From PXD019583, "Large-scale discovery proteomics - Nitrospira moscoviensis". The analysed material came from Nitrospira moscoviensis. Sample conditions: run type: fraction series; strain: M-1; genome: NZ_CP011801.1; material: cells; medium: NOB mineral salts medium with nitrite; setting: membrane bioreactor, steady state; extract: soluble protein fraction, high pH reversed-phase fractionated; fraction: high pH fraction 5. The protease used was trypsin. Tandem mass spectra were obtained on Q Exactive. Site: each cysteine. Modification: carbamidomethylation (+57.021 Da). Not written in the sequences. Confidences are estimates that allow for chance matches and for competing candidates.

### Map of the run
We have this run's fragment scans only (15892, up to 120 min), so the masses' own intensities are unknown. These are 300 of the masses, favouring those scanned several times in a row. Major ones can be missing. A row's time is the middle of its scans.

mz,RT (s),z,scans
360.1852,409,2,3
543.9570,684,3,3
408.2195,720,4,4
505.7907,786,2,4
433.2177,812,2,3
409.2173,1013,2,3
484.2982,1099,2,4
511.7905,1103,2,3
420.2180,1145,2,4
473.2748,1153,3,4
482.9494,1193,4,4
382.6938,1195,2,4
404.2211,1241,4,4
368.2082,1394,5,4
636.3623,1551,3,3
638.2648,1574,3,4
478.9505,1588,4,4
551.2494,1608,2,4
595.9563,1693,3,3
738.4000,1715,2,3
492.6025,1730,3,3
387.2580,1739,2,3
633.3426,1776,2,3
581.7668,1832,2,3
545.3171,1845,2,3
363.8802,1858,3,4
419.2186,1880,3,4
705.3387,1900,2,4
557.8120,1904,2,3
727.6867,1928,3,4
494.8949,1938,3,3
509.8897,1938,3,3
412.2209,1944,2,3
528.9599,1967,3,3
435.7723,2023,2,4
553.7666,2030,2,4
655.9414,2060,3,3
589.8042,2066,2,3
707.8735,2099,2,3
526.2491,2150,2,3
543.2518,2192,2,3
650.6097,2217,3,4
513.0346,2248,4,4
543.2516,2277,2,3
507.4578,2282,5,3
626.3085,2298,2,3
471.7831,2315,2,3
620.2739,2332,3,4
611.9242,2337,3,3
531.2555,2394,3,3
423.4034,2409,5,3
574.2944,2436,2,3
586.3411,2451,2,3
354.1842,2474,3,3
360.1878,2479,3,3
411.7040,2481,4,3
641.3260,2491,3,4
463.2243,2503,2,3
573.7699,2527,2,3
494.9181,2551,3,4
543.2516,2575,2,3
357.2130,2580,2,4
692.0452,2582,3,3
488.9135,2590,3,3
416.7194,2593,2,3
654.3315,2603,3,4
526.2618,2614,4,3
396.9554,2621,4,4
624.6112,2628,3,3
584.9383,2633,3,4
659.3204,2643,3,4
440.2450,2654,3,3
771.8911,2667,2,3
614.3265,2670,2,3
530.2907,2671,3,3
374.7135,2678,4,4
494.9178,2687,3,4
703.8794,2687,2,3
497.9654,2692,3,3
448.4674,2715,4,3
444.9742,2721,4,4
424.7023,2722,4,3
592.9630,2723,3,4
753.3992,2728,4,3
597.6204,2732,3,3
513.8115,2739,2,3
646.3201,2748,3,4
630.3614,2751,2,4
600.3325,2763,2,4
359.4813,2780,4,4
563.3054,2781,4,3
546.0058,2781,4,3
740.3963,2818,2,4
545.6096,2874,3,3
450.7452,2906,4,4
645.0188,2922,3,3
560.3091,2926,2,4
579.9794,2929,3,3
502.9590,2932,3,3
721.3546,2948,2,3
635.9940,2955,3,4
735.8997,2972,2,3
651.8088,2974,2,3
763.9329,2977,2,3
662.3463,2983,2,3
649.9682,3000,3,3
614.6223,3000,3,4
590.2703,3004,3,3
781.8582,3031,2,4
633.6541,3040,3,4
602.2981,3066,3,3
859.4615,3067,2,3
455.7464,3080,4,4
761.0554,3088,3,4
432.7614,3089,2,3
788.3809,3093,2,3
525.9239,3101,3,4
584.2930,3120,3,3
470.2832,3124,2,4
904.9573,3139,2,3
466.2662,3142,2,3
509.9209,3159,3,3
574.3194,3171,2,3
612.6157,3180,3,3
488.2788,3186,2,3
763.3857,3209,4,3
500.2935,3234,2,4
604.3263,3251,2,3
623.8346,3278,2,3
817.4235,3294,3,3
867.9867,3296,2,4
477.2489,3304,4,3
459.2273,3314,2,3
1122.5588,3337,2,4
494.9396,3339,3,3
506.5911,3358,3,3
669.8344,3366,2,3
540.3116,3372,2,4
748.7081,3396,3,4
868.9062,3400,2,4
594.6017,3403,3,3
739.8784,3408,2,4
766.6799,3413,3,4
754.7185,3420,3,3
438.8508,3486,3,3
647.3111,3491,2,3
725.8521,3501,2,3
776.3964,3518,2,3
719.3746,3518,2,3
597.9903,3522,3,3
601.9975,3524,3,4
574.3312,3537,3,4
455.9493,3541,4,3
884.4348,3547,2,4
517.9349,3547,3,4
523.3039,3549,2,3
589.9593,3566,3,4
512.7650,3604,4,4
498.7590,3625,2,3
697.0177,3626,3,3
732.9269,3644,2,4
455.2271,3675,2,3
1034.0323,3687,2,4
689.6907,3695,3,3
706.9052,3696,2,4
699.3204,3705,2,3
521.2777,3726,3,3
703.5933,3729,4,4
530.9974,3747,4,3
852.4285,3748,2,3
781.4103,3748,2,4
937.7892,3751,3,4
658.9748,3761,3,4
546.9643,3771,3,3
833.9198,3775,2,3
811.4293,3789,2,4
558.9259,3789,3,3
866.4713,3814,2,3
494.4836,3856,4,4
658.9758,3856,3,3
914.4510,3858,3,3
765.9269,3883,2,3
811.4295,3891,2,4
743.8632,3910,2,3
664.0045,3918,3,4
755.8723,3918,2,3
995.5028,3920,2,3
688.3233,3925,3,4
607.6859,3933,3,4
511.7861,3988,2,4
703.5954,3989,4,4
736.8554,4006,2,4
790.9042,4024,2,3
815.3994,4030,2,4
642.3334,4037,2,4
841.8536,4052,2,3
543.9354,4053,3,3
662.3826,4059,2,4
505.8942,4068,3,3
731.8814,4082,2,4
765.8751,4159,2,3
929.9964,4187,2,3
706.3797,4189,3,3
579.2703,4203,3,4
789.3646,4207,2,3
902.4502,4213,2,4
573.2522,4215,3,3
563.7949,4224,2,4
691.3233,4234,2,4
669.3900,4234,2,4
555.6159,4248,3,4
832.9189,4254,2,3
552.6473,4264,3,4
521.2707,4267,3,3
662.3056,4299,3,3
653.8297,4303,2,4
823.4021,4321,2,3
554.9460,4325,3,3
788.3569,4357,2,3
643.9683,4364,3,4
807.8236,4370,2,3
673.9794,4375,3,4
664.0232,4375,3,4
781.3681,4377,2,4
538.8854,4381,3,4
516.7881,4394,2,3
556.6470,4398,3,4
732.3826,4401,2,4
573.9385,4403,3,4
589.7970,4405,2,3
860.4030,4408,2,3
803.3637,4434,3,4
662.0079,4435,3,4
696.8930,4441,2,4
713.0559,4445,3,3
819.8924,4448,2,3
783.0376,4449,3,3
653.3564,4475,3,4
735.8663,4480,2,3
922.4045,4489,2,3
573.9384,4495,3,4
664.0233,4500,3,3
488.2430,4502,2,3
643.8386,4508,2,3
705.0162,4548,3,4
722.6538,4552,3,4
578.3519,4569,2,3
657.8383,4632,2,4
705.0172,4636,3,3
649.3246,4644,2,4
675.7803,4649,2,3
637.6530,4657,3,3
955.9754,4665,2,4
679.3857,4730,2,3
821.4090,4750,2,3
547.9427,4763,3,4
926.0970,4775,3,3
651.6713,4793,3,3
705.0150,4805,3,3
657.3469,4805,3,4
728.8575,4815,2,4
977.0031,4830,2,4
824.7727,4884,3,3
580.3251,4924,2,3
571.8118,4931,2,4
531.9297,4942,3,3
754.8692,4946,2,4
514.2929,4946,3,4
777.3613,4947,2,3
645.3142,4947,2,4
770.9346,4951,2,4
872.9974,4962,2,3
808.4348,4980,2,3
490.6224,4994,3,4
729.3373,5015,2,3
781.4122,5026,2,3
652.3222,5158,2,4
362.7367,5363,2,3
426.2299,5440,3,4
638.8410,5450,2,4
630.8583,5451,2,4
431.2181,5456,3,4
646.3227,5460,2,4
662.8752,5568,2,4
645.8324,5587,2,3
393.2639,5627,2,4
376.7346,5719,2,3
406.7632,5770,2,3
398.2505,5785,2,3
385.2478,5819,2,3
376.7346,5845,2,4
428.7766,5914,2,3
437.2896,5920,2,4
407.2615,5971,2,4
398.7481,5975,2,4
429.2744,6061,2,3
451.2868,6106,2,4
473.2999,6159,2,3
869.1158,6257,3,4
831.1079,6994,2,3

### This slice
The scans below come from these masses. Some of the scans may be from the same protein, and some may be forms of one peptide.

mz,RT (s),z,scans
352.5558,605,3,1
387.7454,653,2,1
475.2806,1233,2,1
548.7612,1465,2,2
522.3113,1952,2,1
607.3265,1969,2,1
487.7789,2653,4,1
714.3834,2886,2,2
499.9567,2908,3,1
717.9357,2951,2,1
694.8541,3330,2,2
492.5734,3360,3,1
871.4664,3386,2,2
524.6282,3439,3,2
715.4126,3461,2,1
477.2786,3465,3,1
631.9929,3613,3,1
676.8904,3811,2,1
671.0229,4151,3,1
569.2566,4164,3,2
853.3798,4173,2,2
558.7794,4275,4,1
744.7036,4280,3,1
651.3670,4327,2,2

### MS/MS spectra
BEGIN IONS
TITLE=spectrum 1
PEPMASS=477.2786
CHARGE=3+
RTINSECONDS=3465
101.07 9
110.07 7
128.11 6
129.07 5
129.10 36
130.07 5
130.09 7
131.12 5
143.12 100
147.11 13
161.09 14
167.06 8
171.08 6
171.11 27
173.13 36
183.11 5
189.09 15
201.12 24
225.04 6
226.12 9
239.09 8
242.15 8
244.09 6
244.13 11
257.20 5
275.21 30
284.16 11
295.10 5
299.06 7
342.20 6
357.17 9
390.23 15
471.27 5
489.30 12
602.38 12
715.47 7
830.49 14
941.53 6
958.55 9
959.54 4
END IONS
Interpreted peaks:
147.11: y1+
275.21: y2+
390.23: y3+
489.30: y4+
602.38: y5+
715.47: y6+
830.49: y7+
958.55: y8+
171.11: b2+
941.53: b9+
129.10: y1-H2O+
130.09: y1-NH3+
257.20: y2-H2O+
143.12: a2+
161.09: int(TS-CO)
171.08: int(TS-H2O)
173.13: int(VT-CO)
183.11: int(VT-H2O)
189.09: int(TS)
201.12: int(VT)
242.15: int(LQ)
244.09: int(QD)
244.13: int(DK)
342.20: int(DLL)
357.17: int(LQD)
101.07: imm Q
Hits: {"AVTSLQDLLVDKK": "high"}
Protein: Protein translocase subunit SecD (secD, A0A0K2GGE0)

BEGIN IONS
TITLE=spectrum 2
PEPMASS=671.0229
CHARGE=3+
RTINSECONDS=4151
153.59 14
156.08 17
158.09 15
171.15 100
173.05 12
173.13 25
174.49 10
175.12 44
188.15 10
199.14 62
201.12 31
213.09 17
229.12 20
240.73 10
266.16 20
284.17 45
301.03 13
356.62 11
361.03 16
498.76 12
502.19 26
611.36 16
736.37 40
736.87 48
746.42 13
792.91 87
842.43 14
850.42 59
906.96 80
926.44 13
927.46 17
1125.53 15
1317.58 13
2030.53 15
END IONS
Interpreted peaks:
175.12: y1+
736.37: y12++
792.91: y13++
850.42: y14++
906.96: y15++
199.14: b2+
158.09: y1-NH3+
926.44: y7-NH3+
498.76: y8-H2O++
1125.53: y9-NH3+
171.15: a2+
173.13: int(TV-CO)
201.12: int(TV)
229.12: int(LD)
736.87: y12++ isotope
Hits: {"VVLDIETVQAPREEWAR": "fairly high"}
Protein: Predicted 3'-5' exonuclease PolB-like domain-containing protein (NITMOv2_2313, A0A0K2GCQ3)

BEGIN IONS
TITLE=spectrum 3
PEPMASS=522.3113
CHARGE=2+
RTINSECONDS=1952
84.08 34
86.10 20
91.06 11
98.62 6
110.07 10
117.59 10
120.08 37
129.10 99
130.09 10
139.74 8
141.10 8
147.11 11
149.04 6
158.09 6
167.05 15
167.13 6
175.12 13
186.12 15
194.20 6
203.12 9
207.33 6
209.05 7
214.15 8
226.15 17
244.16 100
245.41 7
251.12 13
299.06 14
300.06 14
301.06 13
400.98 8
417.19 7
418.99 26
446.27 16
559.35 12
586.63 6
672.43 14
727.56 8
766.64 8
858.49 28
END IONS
Interpreted peaks:
175.12: y1+
446.27: y4+
559.35: y5+
672.43: y6+
858.49: y8+
186.12: b2+
158.09: y1-NH3+
84.08: imm K-NH3
86.10: imm L/I
Hits: {"GKGELLASLR": "high"}
Protein: Uroporphyrin-III C-methyltransferase (NITMOv2_2023, A0A0K2GBW9)

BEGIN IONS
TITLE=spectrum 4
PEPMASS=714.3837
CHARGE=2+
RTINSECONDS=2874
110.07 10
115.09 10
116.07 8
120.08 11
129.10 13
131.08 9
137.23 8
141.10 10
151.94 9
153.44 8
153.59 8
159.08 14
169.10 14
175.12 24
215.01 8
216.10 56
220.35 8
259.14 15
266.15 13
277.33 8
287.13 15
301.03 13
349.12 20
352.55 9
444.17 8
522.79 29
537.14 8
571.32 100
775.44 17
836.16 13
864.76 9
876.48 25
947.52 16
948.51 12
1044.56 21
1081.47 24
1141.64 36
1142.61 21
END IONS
Interpreted peaks:
175.12: y1+
775.44: y7+
876.48: y8+
947.52: y9+
522.79: y10++
1141.64: y11+
571.32: y11++
159.08: b2+
216.10: b3+
287.13: b4+
131.08: a2+
259.14: a4+
141.10: int(AP-CO)
169.10: int(AP)
Hits: {"SAGAPPATMVTVAVR": "high"}
Protein: histidine kinase (NITMOv2_1163, A0A0K2G9Q6)

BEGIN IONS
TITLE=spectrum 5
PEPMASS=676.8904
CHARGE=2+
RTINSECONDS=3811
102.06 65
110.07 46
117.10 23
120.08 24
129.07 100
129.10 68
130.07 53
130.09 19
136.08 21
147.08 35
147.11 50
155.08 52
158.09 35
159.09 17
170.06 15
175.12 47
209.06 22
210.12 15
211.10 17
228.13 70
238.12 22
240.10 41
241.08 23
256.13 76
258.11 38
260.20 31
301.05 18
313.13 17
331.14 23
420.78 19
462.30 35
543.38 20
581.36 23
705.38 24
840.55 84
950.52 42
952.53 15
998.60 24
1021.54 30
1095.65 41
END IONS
Interpreted peaks:
147.11: y1+
260.20: y2+
543.38: y5+
840.55: y8+
420.78: y8++
258.11: b2+
129.10: y1-H2O+
130.09: y1-NH3+
462.30: y9-H2O++
240.10: b2-H2O+
241.08: b2-NH3+
102.06: a1+
238.12: int(PGT-H2O)
256.13: int(PGT)
581.36: int(PSIGLI)
Hits: {"EQPGTPSIGLIIK": "fairly high"}
Protein: Putative Extracellular ligand-binding receptor (NITMOv2_3703, A0A0K2GGK7)

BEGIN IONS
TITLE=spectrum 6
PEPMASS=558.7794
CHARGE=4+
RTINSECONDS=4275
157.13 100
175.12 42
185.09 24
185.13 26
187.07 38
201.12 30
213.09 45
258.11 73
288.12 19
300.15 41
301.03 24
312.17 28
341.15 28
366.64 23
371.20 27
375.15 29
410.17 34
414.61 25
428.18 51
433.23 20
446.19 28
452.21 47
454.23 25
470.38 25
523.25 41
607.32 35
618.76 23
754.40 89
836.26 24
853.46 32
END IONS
Interpreted peaks:
175.12: y1+
312.17: y2+
185.13: b2+
523.25: b9++
433.23: y7-NH3++
157.13: a2+
Hits: {"AIEPDREAYSAFQDTLLHR": "low"}
Protein: nicotinamidase (pncA, A0A0K2GGY0), if the peptide is right

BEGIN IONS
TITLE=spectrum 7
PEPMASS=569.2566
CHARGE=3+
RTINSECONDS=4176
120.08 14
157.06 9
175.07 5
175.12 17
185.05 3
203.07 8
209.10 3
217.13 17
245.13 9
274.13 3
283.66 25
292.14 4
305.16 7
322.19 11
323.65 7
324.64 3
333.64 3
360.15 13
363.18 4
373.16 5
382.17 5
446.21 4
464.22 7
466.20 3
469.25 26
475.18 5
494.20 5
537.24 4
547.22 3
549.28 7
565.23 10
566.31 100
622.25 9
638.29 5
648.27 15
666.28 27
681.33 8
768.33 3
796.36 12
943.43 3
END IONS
Interpreted peaks:
175.12: y1+
322.19: y2+
469.25: y3+
566.31: y4+
283.66: y4++
681.33: y5+
796.36: y6+
943.43: y7+
203.07: b2+
494.20: b5+
565.23: b6+
666.28: b7+
333.64: b7++
382.17: b8++
305.16: y2-NH3+
549.28: y4-NH3+
185.05: b2-H2O+
547.22: b6-H2O+
648.27: b7-H2O+
324.64: b7-H2O++
373.16: b8-H2O++
175.07: a2+
466.20: a5+
537.24: a6+
638.29: a7+
209.10: int(HA)
217.13: int(PF-CO)
245.13: int(PF)
292.14: int(GPH)
360.15: int(PFD)
363.18: int(GPHA)
475.18: int(PFDD)
120.08: imm F
Hits: {"SDGPHATPFDDPFFR": "high"}
Protein: Putative periplasmic serine endoprotease DegP-like (NITMOv2_3472, A0A0K2GG75)

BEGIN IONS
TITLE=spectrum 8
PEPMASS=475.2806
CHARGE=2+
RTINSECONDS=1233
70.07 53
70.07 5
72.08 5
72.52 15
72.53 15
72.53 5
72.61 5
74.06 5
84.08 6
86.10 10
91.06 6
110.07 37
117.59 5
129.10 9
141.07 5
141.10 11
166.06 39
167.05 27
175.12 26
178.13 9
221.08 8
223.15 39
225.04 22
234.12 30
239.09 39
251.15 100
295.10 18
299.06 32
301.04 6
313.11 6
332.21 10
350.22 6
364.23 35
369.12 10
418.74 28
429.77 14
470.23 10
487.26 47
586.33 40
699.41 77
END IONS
Interpreted peaks:
175.12: y1+
487.26: y4+
586.33: y5+
699.41: y6+
418.74: y7++
251.15: b2+
364.23: b3+
470.23: y4-NH3+
223.15: a2+
350.22: int(HLV)
70.07: imm P
72.08: imm V
86.10: imm L/I
110.07: imm H
Hits: {"LHLVPSQR": "high"}
Protein: Transcriptional regulator, AbrB family (NITMOv2_4304, A0A0K2GIC0)

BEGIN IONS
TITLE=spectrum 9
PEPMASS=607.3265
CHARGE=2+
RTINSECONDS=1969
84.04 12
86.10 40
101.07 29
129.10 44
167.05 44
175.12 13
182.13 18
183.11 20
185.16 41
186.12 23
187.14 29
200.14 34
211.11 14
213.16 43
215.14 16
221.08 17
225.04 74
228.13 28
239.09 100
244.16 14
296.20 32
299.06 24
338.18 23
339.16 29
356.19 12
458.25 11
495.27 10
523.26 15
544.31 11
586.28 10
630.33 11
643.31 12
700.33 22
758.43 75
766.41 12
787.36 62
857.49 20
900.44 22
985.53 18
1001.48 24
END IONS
Interpreted peaks:
175.12: y1+
586.28: y5+
643.31: y6+
700.33: y7+
787.36: y8+
900.44: y9+
1001.48: y10+
213.16: b2+
296.20: b3-H2O+
185.16: a2+
84.04: imm E-H2O
86.10: imm L/I
101.07: imm Q
Hits: {"VLTISGGPGQER": "high"}
Protein: Uncharacterized protein (NITMOv2_2371, A0A0K2GCU6)

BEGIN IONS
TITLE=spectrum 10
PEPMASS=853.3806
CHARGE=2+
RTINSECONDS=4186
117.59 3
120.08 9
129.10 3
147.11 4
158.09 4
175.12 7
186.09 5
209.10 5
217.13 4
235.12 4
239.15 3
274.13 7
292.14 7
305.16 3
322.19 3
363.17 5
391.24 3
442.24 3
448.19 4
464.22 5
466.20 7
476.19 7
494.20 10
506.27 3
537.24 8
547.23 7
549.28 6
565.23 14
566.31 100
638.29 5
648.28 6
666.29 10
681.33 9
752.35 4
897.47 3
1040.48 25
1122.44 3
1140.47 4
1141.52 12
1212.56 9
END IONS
Same neutral mass as scan 7, in a different charge state and at about the same time. Recurring here: that scan's b5+, b6+, b7+, y1+, y2+, y4+ and y5+.
Interpreted peaks:
175.12: y1+
322.19: y2+
566.31: y4+
681.33: y5+
1040.48: y8+
1141.52: y9+
1212.56: y10+
752.35: y13++
494.20: b5+
565.23: b6+
666.29: b7+
158.09: y1-NH3+
305.16: y2-NH3+
549.28: y4-NH3+
476.19: b5-H2O+
547.23: b6-H2O+
648.28: b7-H2O+
1122.44: b11-H2O+
466.20: a5+
537.24: a6+
638.29: a7+
209.10: int(HA)
235.12: int(PH)
292.14: int(GPH)
363.17: int(GPHA)
120.08: imm F
Hits: {"SDGPHATPFDDPFFR": "high"}
Protein: Putative periplasmic serine endoprotease DegP-like (NITMOv2_3472, A0A0K2GG75)

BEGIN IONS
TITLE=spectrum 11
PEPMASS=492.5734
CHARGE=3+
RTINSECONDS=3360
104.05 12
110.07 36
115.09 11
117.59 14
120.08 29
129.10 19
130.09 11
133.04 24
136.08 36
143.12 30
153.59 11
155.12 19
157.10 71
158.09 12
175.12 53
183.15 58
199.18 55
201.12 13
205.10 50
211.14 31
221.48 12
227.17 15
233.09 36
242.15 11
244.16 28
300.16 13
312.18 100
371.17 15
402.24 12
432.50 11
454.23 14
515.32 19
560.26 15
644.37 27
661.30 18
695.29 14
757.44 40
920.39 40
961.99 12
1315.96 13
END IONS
Interpreted peaks:
175.12: y1+
312.18: y2+
661.30: y5+
233.09: b2+
158.09: y1-NH3+
205.10: a2+
371.17: int(PLC)
104.05: imm M
110.07: imm H
133.04: imm C(cam)
136.08: imm Y
Hits: {"TMLPLCVAYDHR": "fairly high"}
Protein: Dihydrolipoamide acetyltransferase component of pyruvate dehydrogenase complex (aceF, A0A0K2GHK3)

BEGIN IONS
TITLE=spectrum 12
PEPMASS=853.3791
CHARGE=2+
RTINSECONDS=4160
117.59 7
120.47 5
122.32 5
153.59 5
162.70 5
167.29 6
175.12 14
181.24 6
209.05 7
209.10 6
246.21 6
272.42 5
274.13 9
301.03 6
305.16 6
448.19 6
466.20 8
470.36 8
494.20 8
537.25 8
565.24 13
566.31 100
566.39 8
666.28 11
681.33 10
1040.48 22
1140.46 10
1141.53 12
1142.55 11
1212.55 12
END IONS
Same precursor as scan 10 and at about the same time. Recurring here: that scan's b6+, b7+, y1+, y4+, y5+, y8+, y9+ and y10+.
Interpreted peaks:
175.12: y1+
566.31: y4+
681.33: y5+
1040.48: y8+
1141.53: y9+
1212.55: y10+
494.20: b5+
565.24: b6+
666.28: b7+
1140.46: b11+
305.16: y2-NH3+
466.20: a5+
209.10: int(HA)
Hits: {"SDGPHATPFDDPFFR": "fairly high"}
Protein: Putative periplasmic serine endoprotease DegP-like (NITMOv2_3472, A0A0K2GG75)

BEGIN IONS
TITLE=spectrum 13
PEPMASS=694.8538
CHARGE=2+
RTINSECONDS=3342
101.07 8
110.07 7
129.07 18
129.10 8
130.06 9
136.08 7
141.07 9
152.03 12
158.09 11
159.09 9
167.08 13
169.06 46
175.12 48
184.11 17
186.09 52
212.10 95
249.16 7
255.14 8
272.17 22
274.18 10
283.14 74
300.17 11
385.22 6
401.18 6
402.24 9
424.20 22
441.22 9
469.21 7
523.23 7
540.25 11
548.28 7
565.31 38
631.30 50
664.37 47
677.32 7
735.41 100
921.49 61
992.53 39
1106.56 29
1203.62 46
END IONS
Interpreted peaks:
175.12: y1+
274.18: y2+
402.24: y3+
565.31: y4+
664.37: y5+
735.41: y6+
921.49: y7+
992.53: y8+
1106.56: y9+
1203.62: y10+
186.09: b2+
283.14: b3+
385.22: y3-NH3+
548.28: y4-NH3+
169.06: b2-NH3+
158.09: a2+
255.14: a3+
184.11: int(PN-CO)
212.10: int(PN)
540.25: int(PNAWA)
101.07: imm Q
136.08: imm Y
159.09: imm W
Hits: {"GQPNAWAVYQVR": "high"}
Protein: Uncharacterized protein (NITMOv2_2371, A0A0K2GCU6)

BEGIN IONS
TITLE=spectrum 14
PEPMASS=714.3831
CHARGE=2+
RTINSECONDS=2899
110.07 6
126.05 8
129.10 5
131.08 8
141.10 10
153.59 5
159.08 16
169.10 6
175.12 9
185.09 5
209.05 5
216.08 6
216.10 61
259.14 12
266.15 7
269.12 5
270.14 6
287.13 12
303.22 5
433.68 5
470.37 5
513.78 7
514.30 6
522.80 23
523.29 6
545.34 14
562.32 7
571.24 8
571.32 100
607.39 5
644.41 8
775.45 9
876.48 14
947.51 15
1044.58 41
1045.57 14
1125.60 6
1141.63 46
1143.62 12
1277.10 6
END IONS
Same precursor as scan 4 and at about the same time. Shared peaks include scan 4's b2+, b3+, b4+, y1+, y7+, y10++, y11+ and y11++.
Interpreted peaks:
175.12: y1+
545.34: y5+
644.41: y6+
775.45: y7+
1044.58: y10+
522.80: y10++
1141.63: y11+
571.32: y11++
159.08: b2+
216.10: b3+
287.13: b4+
513.78: y10-H2O++
562.32: y11-H2O++
269.12: b4-H2O+
131.08: a2+
259.14: a4+
141.10: int(AP-CO)
169.10: int(AP)
266.15: int(APP)
270.14: int(PAT)
Hits: {"SAGAPPATMVTVAVR": "high"}
Protein: histidine kinase (NITMOv2_1163, A0A0K2G9Q6)

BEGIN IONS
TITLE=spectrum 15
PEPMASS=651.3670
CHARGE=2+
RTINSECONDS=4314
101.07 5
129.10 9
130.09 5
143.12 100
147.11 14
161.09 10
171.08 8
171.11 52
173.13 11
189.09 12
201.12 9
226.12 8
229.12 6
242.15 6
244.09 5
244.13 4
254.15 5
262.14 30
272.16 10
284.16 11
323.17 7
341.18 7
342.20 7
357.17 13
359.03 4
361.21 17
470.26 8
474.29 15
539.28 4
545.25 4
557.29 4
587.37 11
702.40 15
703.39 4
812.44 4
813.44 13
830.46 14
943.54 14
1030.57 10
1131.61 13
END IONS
Against scan 1, this peptide measures about 128.09 Da lighter. Recurring here: scan 1's b2+ and y1+. Moved by the same mass: that scan's y3+ to 262.14 (y2+ here), y4+ to 361.21 (y3+ here), y5+ to 474.29 (y4+ here), y6+ to 587.37 (y5+ here), y7+ to 702.40 (y6+ here).
Interpreted peaks:
147.11: y1+
262.14: y2+
361.21: y3+
474.29: y4+
587.37: y5+
702.40: y6+
830.46: y7+
943.54: y8+
1030.57: y9+
1131.61: y10+
171.11: b2+
272.16: b3+
129.10: y1-H2O+
130.09: y1-NH3+
244.13: y2-H2O+
813.44: y7-NH3+
254.15: b3-H2O+
341.18: b4-H2O+
143.12: a2+
161.09: int(TS-CO)
171.08: int(TS-H2O)
173.13: int(VT-CO)
189.09: int(TS)
201.12: int(VT)
229.12: int(DL)
242.15: int(LQ)
244.09: int(QD)
342.20: int(DLL)
357.17: int(LQD)
470.26: int(LQDL)
101.07: imm Q
Hits: {"AVTSLQDLLVDK": "high"}
Protein: Protein translocase subunit SecD (secD, A0A0K2GGE0)

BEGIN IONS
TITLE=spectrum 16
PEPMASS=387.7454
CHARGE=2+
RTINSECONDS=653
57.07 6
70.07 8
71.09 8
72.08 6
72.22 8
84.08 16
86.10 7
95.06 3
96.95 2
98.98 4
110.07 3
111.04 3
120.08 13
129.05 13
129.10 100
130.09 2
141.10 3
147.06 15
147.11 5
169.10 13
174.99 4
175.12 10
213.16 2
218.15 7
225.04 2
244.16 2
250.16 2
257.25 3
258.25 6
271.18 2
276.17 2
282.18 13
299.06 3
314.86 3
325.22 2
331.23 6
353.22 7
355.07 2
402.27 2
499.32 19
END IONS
Interpreted peaks:
147.11: y1+
218.15: y2+
331.23: y3+
402.27: y4+
499.32: y5+
250.16: y5++
276.17: b2+
129.10: y1-H2O+
130.09: y1-NH3+
282.18: int(PAL)
353.22: int(PALA)
70.07: imm P
84.08: imm K-NH3
86.10: imm L/I
120.08: imm F
Hits: {"FKPALAK": "high"}
Protein: Farnesyl-diphosphate farnesyltransferase (NITMOv2_1134, A0A0K2G9E9)

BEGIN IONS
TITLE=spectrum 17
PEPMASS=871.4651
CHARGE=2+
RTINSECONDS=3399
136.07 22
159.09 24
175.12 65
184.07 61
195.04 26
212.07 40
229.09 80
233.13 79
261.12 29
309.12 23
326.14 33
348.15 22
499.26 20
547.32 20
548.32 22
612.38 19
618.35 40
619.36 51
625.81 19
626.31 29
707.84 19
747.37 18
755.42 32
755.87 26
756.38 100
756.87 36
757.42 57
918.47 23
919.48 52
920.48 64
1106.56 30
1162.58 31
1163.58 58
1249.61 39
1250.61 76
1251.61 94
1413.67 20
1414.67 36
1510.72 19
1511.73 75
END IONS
Interpreted peaks:
175.12: y1+
612.38: y5+
499.26: b4+
756.38: b6-H2O+
Hits: {"NRIDQFGVAEPLVQR": "low"}
Protein: Protein translocase subunit SecD (secD, A0A0K2GGE0), if the peptide is right

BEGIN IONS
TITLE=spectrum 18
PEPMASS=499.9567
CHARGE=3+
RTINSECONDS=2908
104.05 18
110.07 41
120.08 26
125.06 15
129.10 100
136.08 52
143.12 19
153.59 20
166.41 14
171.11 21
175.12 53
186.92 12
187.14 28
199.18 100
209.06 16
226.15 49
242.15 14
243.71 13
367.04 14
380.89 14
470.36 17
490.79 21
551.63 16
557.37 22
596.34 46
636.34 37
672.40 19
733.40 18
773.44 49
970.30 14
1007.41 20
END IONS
Interpreted peaks:
175.12: y1+
557.37: y5+
672.40: y6+
773.44: y7+
636.34: y12++
490.79: y9-H2O++
199.18: a2+
Hits: {"LIGTDPKTDIAVVR": "fairly high"}
Protein: Putative periplasmic serine endoprotease DegP-like (NITMOv2_3472, A0A0K2GG75)

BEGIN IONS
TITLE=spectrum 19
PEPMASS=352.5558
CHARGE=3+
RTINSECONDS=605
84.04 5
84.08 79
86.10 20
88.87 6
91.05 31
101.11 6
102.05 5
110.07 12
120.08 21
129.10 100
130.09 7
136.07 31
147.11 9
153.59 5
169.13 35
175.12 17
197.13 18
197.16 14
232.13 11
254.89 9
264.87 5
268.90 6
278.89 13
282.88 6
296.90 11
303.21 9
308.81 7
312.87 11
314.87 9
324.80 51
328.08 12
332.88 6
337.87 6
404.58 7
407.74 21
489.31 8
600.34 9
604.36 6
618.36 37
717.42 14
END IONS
Interpreted peaks:
175.12: y1+
303.21: y2+
489.31: y4+
618.36: y5+
717.42: y6+
407.74: y7++
600.34: y5-H2O+
101.11: a1+
84.04: imm E-H2O
84.08: imm K-NH3
86.10: imm L/I
102.05: imm E
Hits: {"KIPVESVKR": "high"}
Protein: Protein translocase subunit SecD (secD, A0A0K2GGE0)

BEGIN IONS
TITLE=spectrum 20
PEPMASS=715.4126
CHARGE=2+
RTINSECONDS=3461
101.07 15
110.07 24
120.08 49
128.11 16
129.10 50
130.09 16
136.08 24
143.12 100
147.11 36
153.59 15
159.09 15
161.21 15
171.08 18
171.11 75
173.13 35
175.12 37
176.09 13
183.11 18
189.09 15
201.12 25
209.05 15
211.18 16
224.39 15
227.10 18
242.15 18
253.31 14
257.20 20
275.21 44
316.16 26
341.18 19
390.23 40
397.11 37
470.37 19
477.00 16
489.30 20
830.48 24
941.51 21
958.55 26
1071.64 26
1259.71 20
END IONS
Same neutral mass as scan 1, at another charge and at about the same time. Recurring here: that scan's b2+, y1+, y2+, y3+, y4+ and y8+.
Interpreted peaks:
147.11: y1+
275.21: y2+
390.23: y3+
489.30: y4+
958.55: y8+
1071.64: y9+
1259.71: y11+
171.11: b2+
129.10: y1-H2O+
130.09: y1-NH3+
257.20: y2-H2O+
341.18: b4-H2O+
143.12: a2+
101.07: imm Q
Hits: {"AVTSLQDLLVDKK": "high"}
Protein: Protein translocase subunit SecD (secD, A0A0K2GGE0)

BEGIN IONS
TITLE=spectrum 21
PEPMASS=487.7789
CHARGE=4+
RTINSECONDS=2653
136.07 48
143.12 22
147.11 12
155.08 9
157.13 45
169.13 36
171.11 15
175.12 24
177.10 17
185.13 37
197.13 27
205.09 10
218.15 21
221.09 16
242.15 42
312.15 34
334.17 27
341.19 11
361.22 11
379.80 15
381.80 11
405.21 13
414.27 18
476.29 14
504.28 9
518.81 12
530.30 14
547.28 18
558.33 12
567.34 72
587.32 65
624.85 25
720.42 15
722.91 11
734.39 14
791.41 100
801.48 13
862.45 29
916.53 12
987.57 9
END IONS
Interpreted peaks:
147.11: y1+
218.15: y2+
414.27: y4+
518.81: y10++
567.34: y11++
624.85: y12++
722.91: y14++
221.09: b2+
334.17: b3+
405.21: b4+
504.28: b5+
558.33: y11-H2O++
242.15: int(GLA)
312.15: int(PVD)
341.19: int(PSR)
136.07: imm Y
Hits: {"YGLAVPVDPSRPPGKPVAK": "high"}
Protein: Putative Extracellular ligand-binding receptor (NITMOv2_3703, A0A0K2GGK7)

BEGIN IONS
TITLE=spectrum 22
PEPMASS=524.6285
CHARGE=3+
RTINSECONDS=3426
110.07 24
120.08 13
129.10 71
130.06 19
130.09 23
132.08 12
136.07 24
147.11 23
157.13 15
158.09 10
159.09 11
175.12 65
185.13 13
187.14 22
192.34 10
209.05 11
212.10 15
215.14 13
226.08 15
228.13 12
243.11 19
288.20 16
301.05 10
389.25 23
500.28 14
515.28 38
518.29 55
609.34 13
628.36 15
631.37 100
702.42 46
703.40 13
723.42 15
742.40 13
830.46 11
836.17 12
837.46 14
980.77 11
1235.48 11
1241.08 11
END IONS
Interpreted peaks:
175.12: y1+
288.20: y2+
389.25: y3+
518.29: y4+
631.37: y5+
702.42: y6+
830.46: y7+
515.28: b5+
628.36: b6+
742.40: b7+
158.09: y1-NH3+
500.28: y4-H2O+
157.13: int(AI-CO)
185.13: int(AI)
187.14: int(TI-CO)
215.14: int(TI)
228.13: int(IN)
243.11: int(NQ)
Hits: {"IKDSAINQALETIR": "high"}
Protein: Protein translocase subunit SecD (secD, A0A0K2GGE0)

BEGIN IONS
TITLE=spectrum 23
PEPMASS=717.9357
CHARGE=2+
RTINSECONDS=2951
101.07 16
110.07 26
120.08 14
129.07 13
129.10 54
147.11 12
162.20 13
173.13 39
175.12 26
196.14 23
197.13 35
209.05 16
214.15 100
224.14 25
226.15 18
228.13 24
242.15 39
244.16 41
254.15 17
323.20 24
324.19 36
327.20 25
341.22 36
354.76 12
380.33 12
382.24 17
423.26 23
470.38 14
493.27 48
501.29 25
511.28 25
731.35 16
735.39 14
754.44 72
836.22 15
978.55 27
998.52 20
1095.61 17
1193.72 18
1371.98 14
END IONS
Interpreted peaks:
147.11: y1+
244.16: y2+
501.29: y4+
754.44: y7+
1193.72: y11+
242.15: b2+
341.22: b3+
129.10: y1-H2O+
226.15: y2-H2O+
978.55: y9-NH3+
224.14: b2-H2O+
323.20: b3-H2O+
324.19: b3-NH3+
423.26: b4-NH3+
101.07: a1+
214.15: a2+
228.13: int(VQ)
254.15: int(PGV)
327.20: int(VVQ)
382.24: int(PGVK)
511.28: int(PGVKE)
Hits: {"QIVVQLPGVKEPK": "high"}
Protein: Protein translocase subunit SecD (secD, A0A0K2GGE0)

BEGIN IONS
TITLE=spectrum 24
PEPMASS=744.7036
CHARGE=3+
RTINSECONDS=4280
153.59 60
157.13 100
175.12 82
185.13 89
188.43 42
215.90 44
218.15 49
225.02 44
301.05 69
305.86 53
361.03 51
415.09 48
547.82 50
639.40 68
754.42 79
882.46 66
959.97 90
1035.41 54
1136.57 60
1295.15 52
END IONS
Interpreted peaks:
175.12: y1+
639.40: y5+
754.42: y6+
959.97: y16++
185.13: b2+
157.13: a2+
Hits: {"AIEPDREAYSAFQDTLLHR": "fairly high"}
Protein: nicotinamidase (pncA, A0A0K2GGY0)

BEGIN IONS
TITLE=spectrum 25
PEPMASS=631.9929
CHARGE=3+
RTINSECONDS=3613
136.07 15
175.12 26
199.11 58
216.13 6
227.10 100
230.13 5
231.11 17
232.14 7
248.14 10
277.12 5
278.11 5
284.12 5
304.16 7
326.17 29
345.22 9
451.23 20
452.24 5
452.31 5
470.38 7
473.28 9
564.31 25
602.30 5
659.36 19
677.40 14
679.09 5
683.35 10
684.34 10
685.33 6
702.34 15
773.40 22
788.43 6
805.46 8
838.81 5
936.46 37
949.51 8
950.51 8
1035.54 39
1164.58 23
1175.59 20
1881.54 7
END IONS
Interpreted peaks:
175.12: y1+
304.16: y2+
451.23: y3+
564.31: y4+
677.40: y5+
805.46: y6+
949.51: y8+
1175.59: y10+
788.43: y6-NH3+
602.30: b5-H2O+
702.34: b6-NH3+
248.14: a2+
284.12: int(PEG)
950.51: y8+ isotope
Hits: {"QFESKVPEGSQILFER": "high"}
Protein: Protein translocase subunit SecD (secD, A0A0K2GGE0)
Likely co-fragmented peptide: PEVYNWQLGR/2 at m/z 631.32, with b2+ 227.10, y2+ 232.14, b3+ 326.17, y3+ 345.22, y4+ 473.28, y5+ 659.36, y6+ 773.40, y7+ 936.46, y8+ 1035.54, y9+ 1164.58

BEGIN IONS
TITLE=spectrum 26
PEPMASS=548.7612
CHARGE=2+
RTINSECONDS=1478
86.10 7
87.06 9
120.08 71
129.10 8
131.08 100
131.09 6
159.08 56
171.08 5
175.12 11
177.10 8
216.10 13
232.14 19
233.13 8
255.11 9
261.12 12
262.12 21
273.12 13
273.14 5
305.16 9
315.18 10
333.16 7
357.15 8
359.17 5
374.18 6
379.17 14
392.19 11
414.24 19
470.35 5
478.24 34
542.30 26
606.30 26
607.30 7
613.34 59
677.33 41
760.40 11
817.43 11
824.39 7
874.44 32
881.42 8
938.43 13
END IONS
Interpreted peaks:
175.12: y1+
232.14: y2+
379.17: y3+
478.24: y4+
606.30: y5+
677.33: y6+
824.39: y7+
881.42: y8+
938.43: y9+
159.08: b2+
216.10: b3+
273.12: b4+
315.18: y3-CH4SO+
414.24: y4-CH4SO+
542.30: y5-CH4SO+
613.34: y6-CH4SO+
817.43: y8-CH4SO+
874.44: y9-CH4SO+
255.11: b4-H2O+
131.08: a2+
262.12: int(GGF)
333.16: int(AGGF)
120.08: imm F
Hits: {"SAGGFAQVM[Oxidation]GR": "high"}
Protein: Large ribosomal subunit protein uL2 (rplB, A0A0K2GAK5)

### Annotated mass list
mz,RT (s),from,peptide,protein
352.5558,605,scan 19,KIPVESVKR,secD
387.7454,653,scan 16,FKPALAK,Farnesyl-diphosphate farnesyltransferase (A0A0K2G9E9)
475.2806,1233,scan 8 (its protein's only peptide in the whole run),LHLVPSQR,"Transcriptional regulator, AbrB family (A0A0K2GIC0) (rests on one peptide)"
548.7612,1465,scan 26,SAGGFAQVM[Oxidation]GR,rplB
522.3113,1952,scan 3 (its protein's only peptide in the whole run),GKGELLASLR,Uroporphyrin-III C-methyltransferase (A0A0K2GBW9) (rests on one peptide)
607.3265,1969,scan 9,VLTISGGPGQER,Uncharacterized protein (A0A0K2GCU6)
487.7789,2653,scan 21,YGLAVPVDPSRPPGKPVAK,Putative Extracellular ligand-binding receptor (A0A0K2GGK7)
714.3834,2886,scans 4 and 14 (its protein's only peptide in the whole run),SAGAPPATMVTVAVR,histidine kinase (A0A0K2G9Q6) (rests on one peptide)
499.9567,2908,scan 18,LIGTDPKTDIAVVR,Putative periplasmic serine endoprotease DegP-like (A0A0K2GG75)
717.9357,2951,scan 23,QIVVQLPGVKEPK,secD
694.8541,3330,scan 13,GQPNAWAVYQVR,Uncharacterized protein (A0A0K2GCU6)
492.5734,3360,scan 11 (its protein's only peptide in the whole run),TMLPLCVAYDHR,aceF (rests on one peptide)
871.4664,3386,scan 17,NRIDQFGVAEPLVQR (uncertain),"secD, if the peptide is right"
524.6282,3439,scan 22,IKDSAINQALETIR,secD
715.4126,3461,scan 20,AVTSLQDLLVDKK,secD
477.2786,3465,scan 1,AVTSLQDLLVDKK,secD
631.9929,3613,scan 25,QFESKVPEGSQILFER,secD
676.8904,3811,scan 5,EQPGTPSIGLIIK,Putative Extracellular ligand-binding receptor (A0A0K2GGK7)
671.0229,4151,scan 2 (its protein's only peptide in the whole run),VVLDIETVQAPREEWAR,Predicted 3'-5' exonuclease PolB-like domain-containing protein (A0A0K2GCQ3) (rests on one peptide)
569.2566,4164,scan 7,SDGPHATPFDDPFFR,Putative periplasmic serine endoprotease DegP-like (A0A0K2GG75)
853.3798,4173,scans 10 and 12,SDGPHATPFDDPFFR,Putative periplasmic serine endoprotease DegP-like (A0A0K2GG75)
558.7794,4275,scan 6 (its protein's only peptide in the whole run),AIEPDREAYSAFQDTLLHR (uncertain),"pncA, if the peptide is right (rests on one peptide)"
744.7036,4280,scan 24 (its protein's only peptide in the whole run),AIEPDREAYSAFQDTLLHR,pncA (rests on one peptide)
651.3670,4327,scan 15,AVTSLQDLLVDK,secD

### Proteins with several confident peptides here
- Scans 1, 15, 19, 20, 22, 23 and 25: 6 peptides of Protein translocase subunit SecD (secD, A0A0K2GGE0). These scans cover residues 75-95, 148-161, 181-193 and 235-250 of its 547 residues. Scan 17 may belong here too.
- Scans 5 and 21: 2 peptides of Putative Extracellular ligand-binding receptor (NITMOv2_3703, A0A0K2GGK7). These scans cover residues 312-324 and 471-489 of its 651 residues.
- Scans 7, 10, 12 and 18: 2 peptides of Putative periplasmic serine endoprotease DegP-like (NITMOv2_3472, A0A0K2GG75). These scans cover residues 96-110 and 172-185 of its 513 residues.
- Scans 9 and 13: 2 peptides of Uncharacterized protein (NITMOv2_2371, A0A0K2GCU6). These scans cover residues 59-70 and 75-86 of its 94 residues.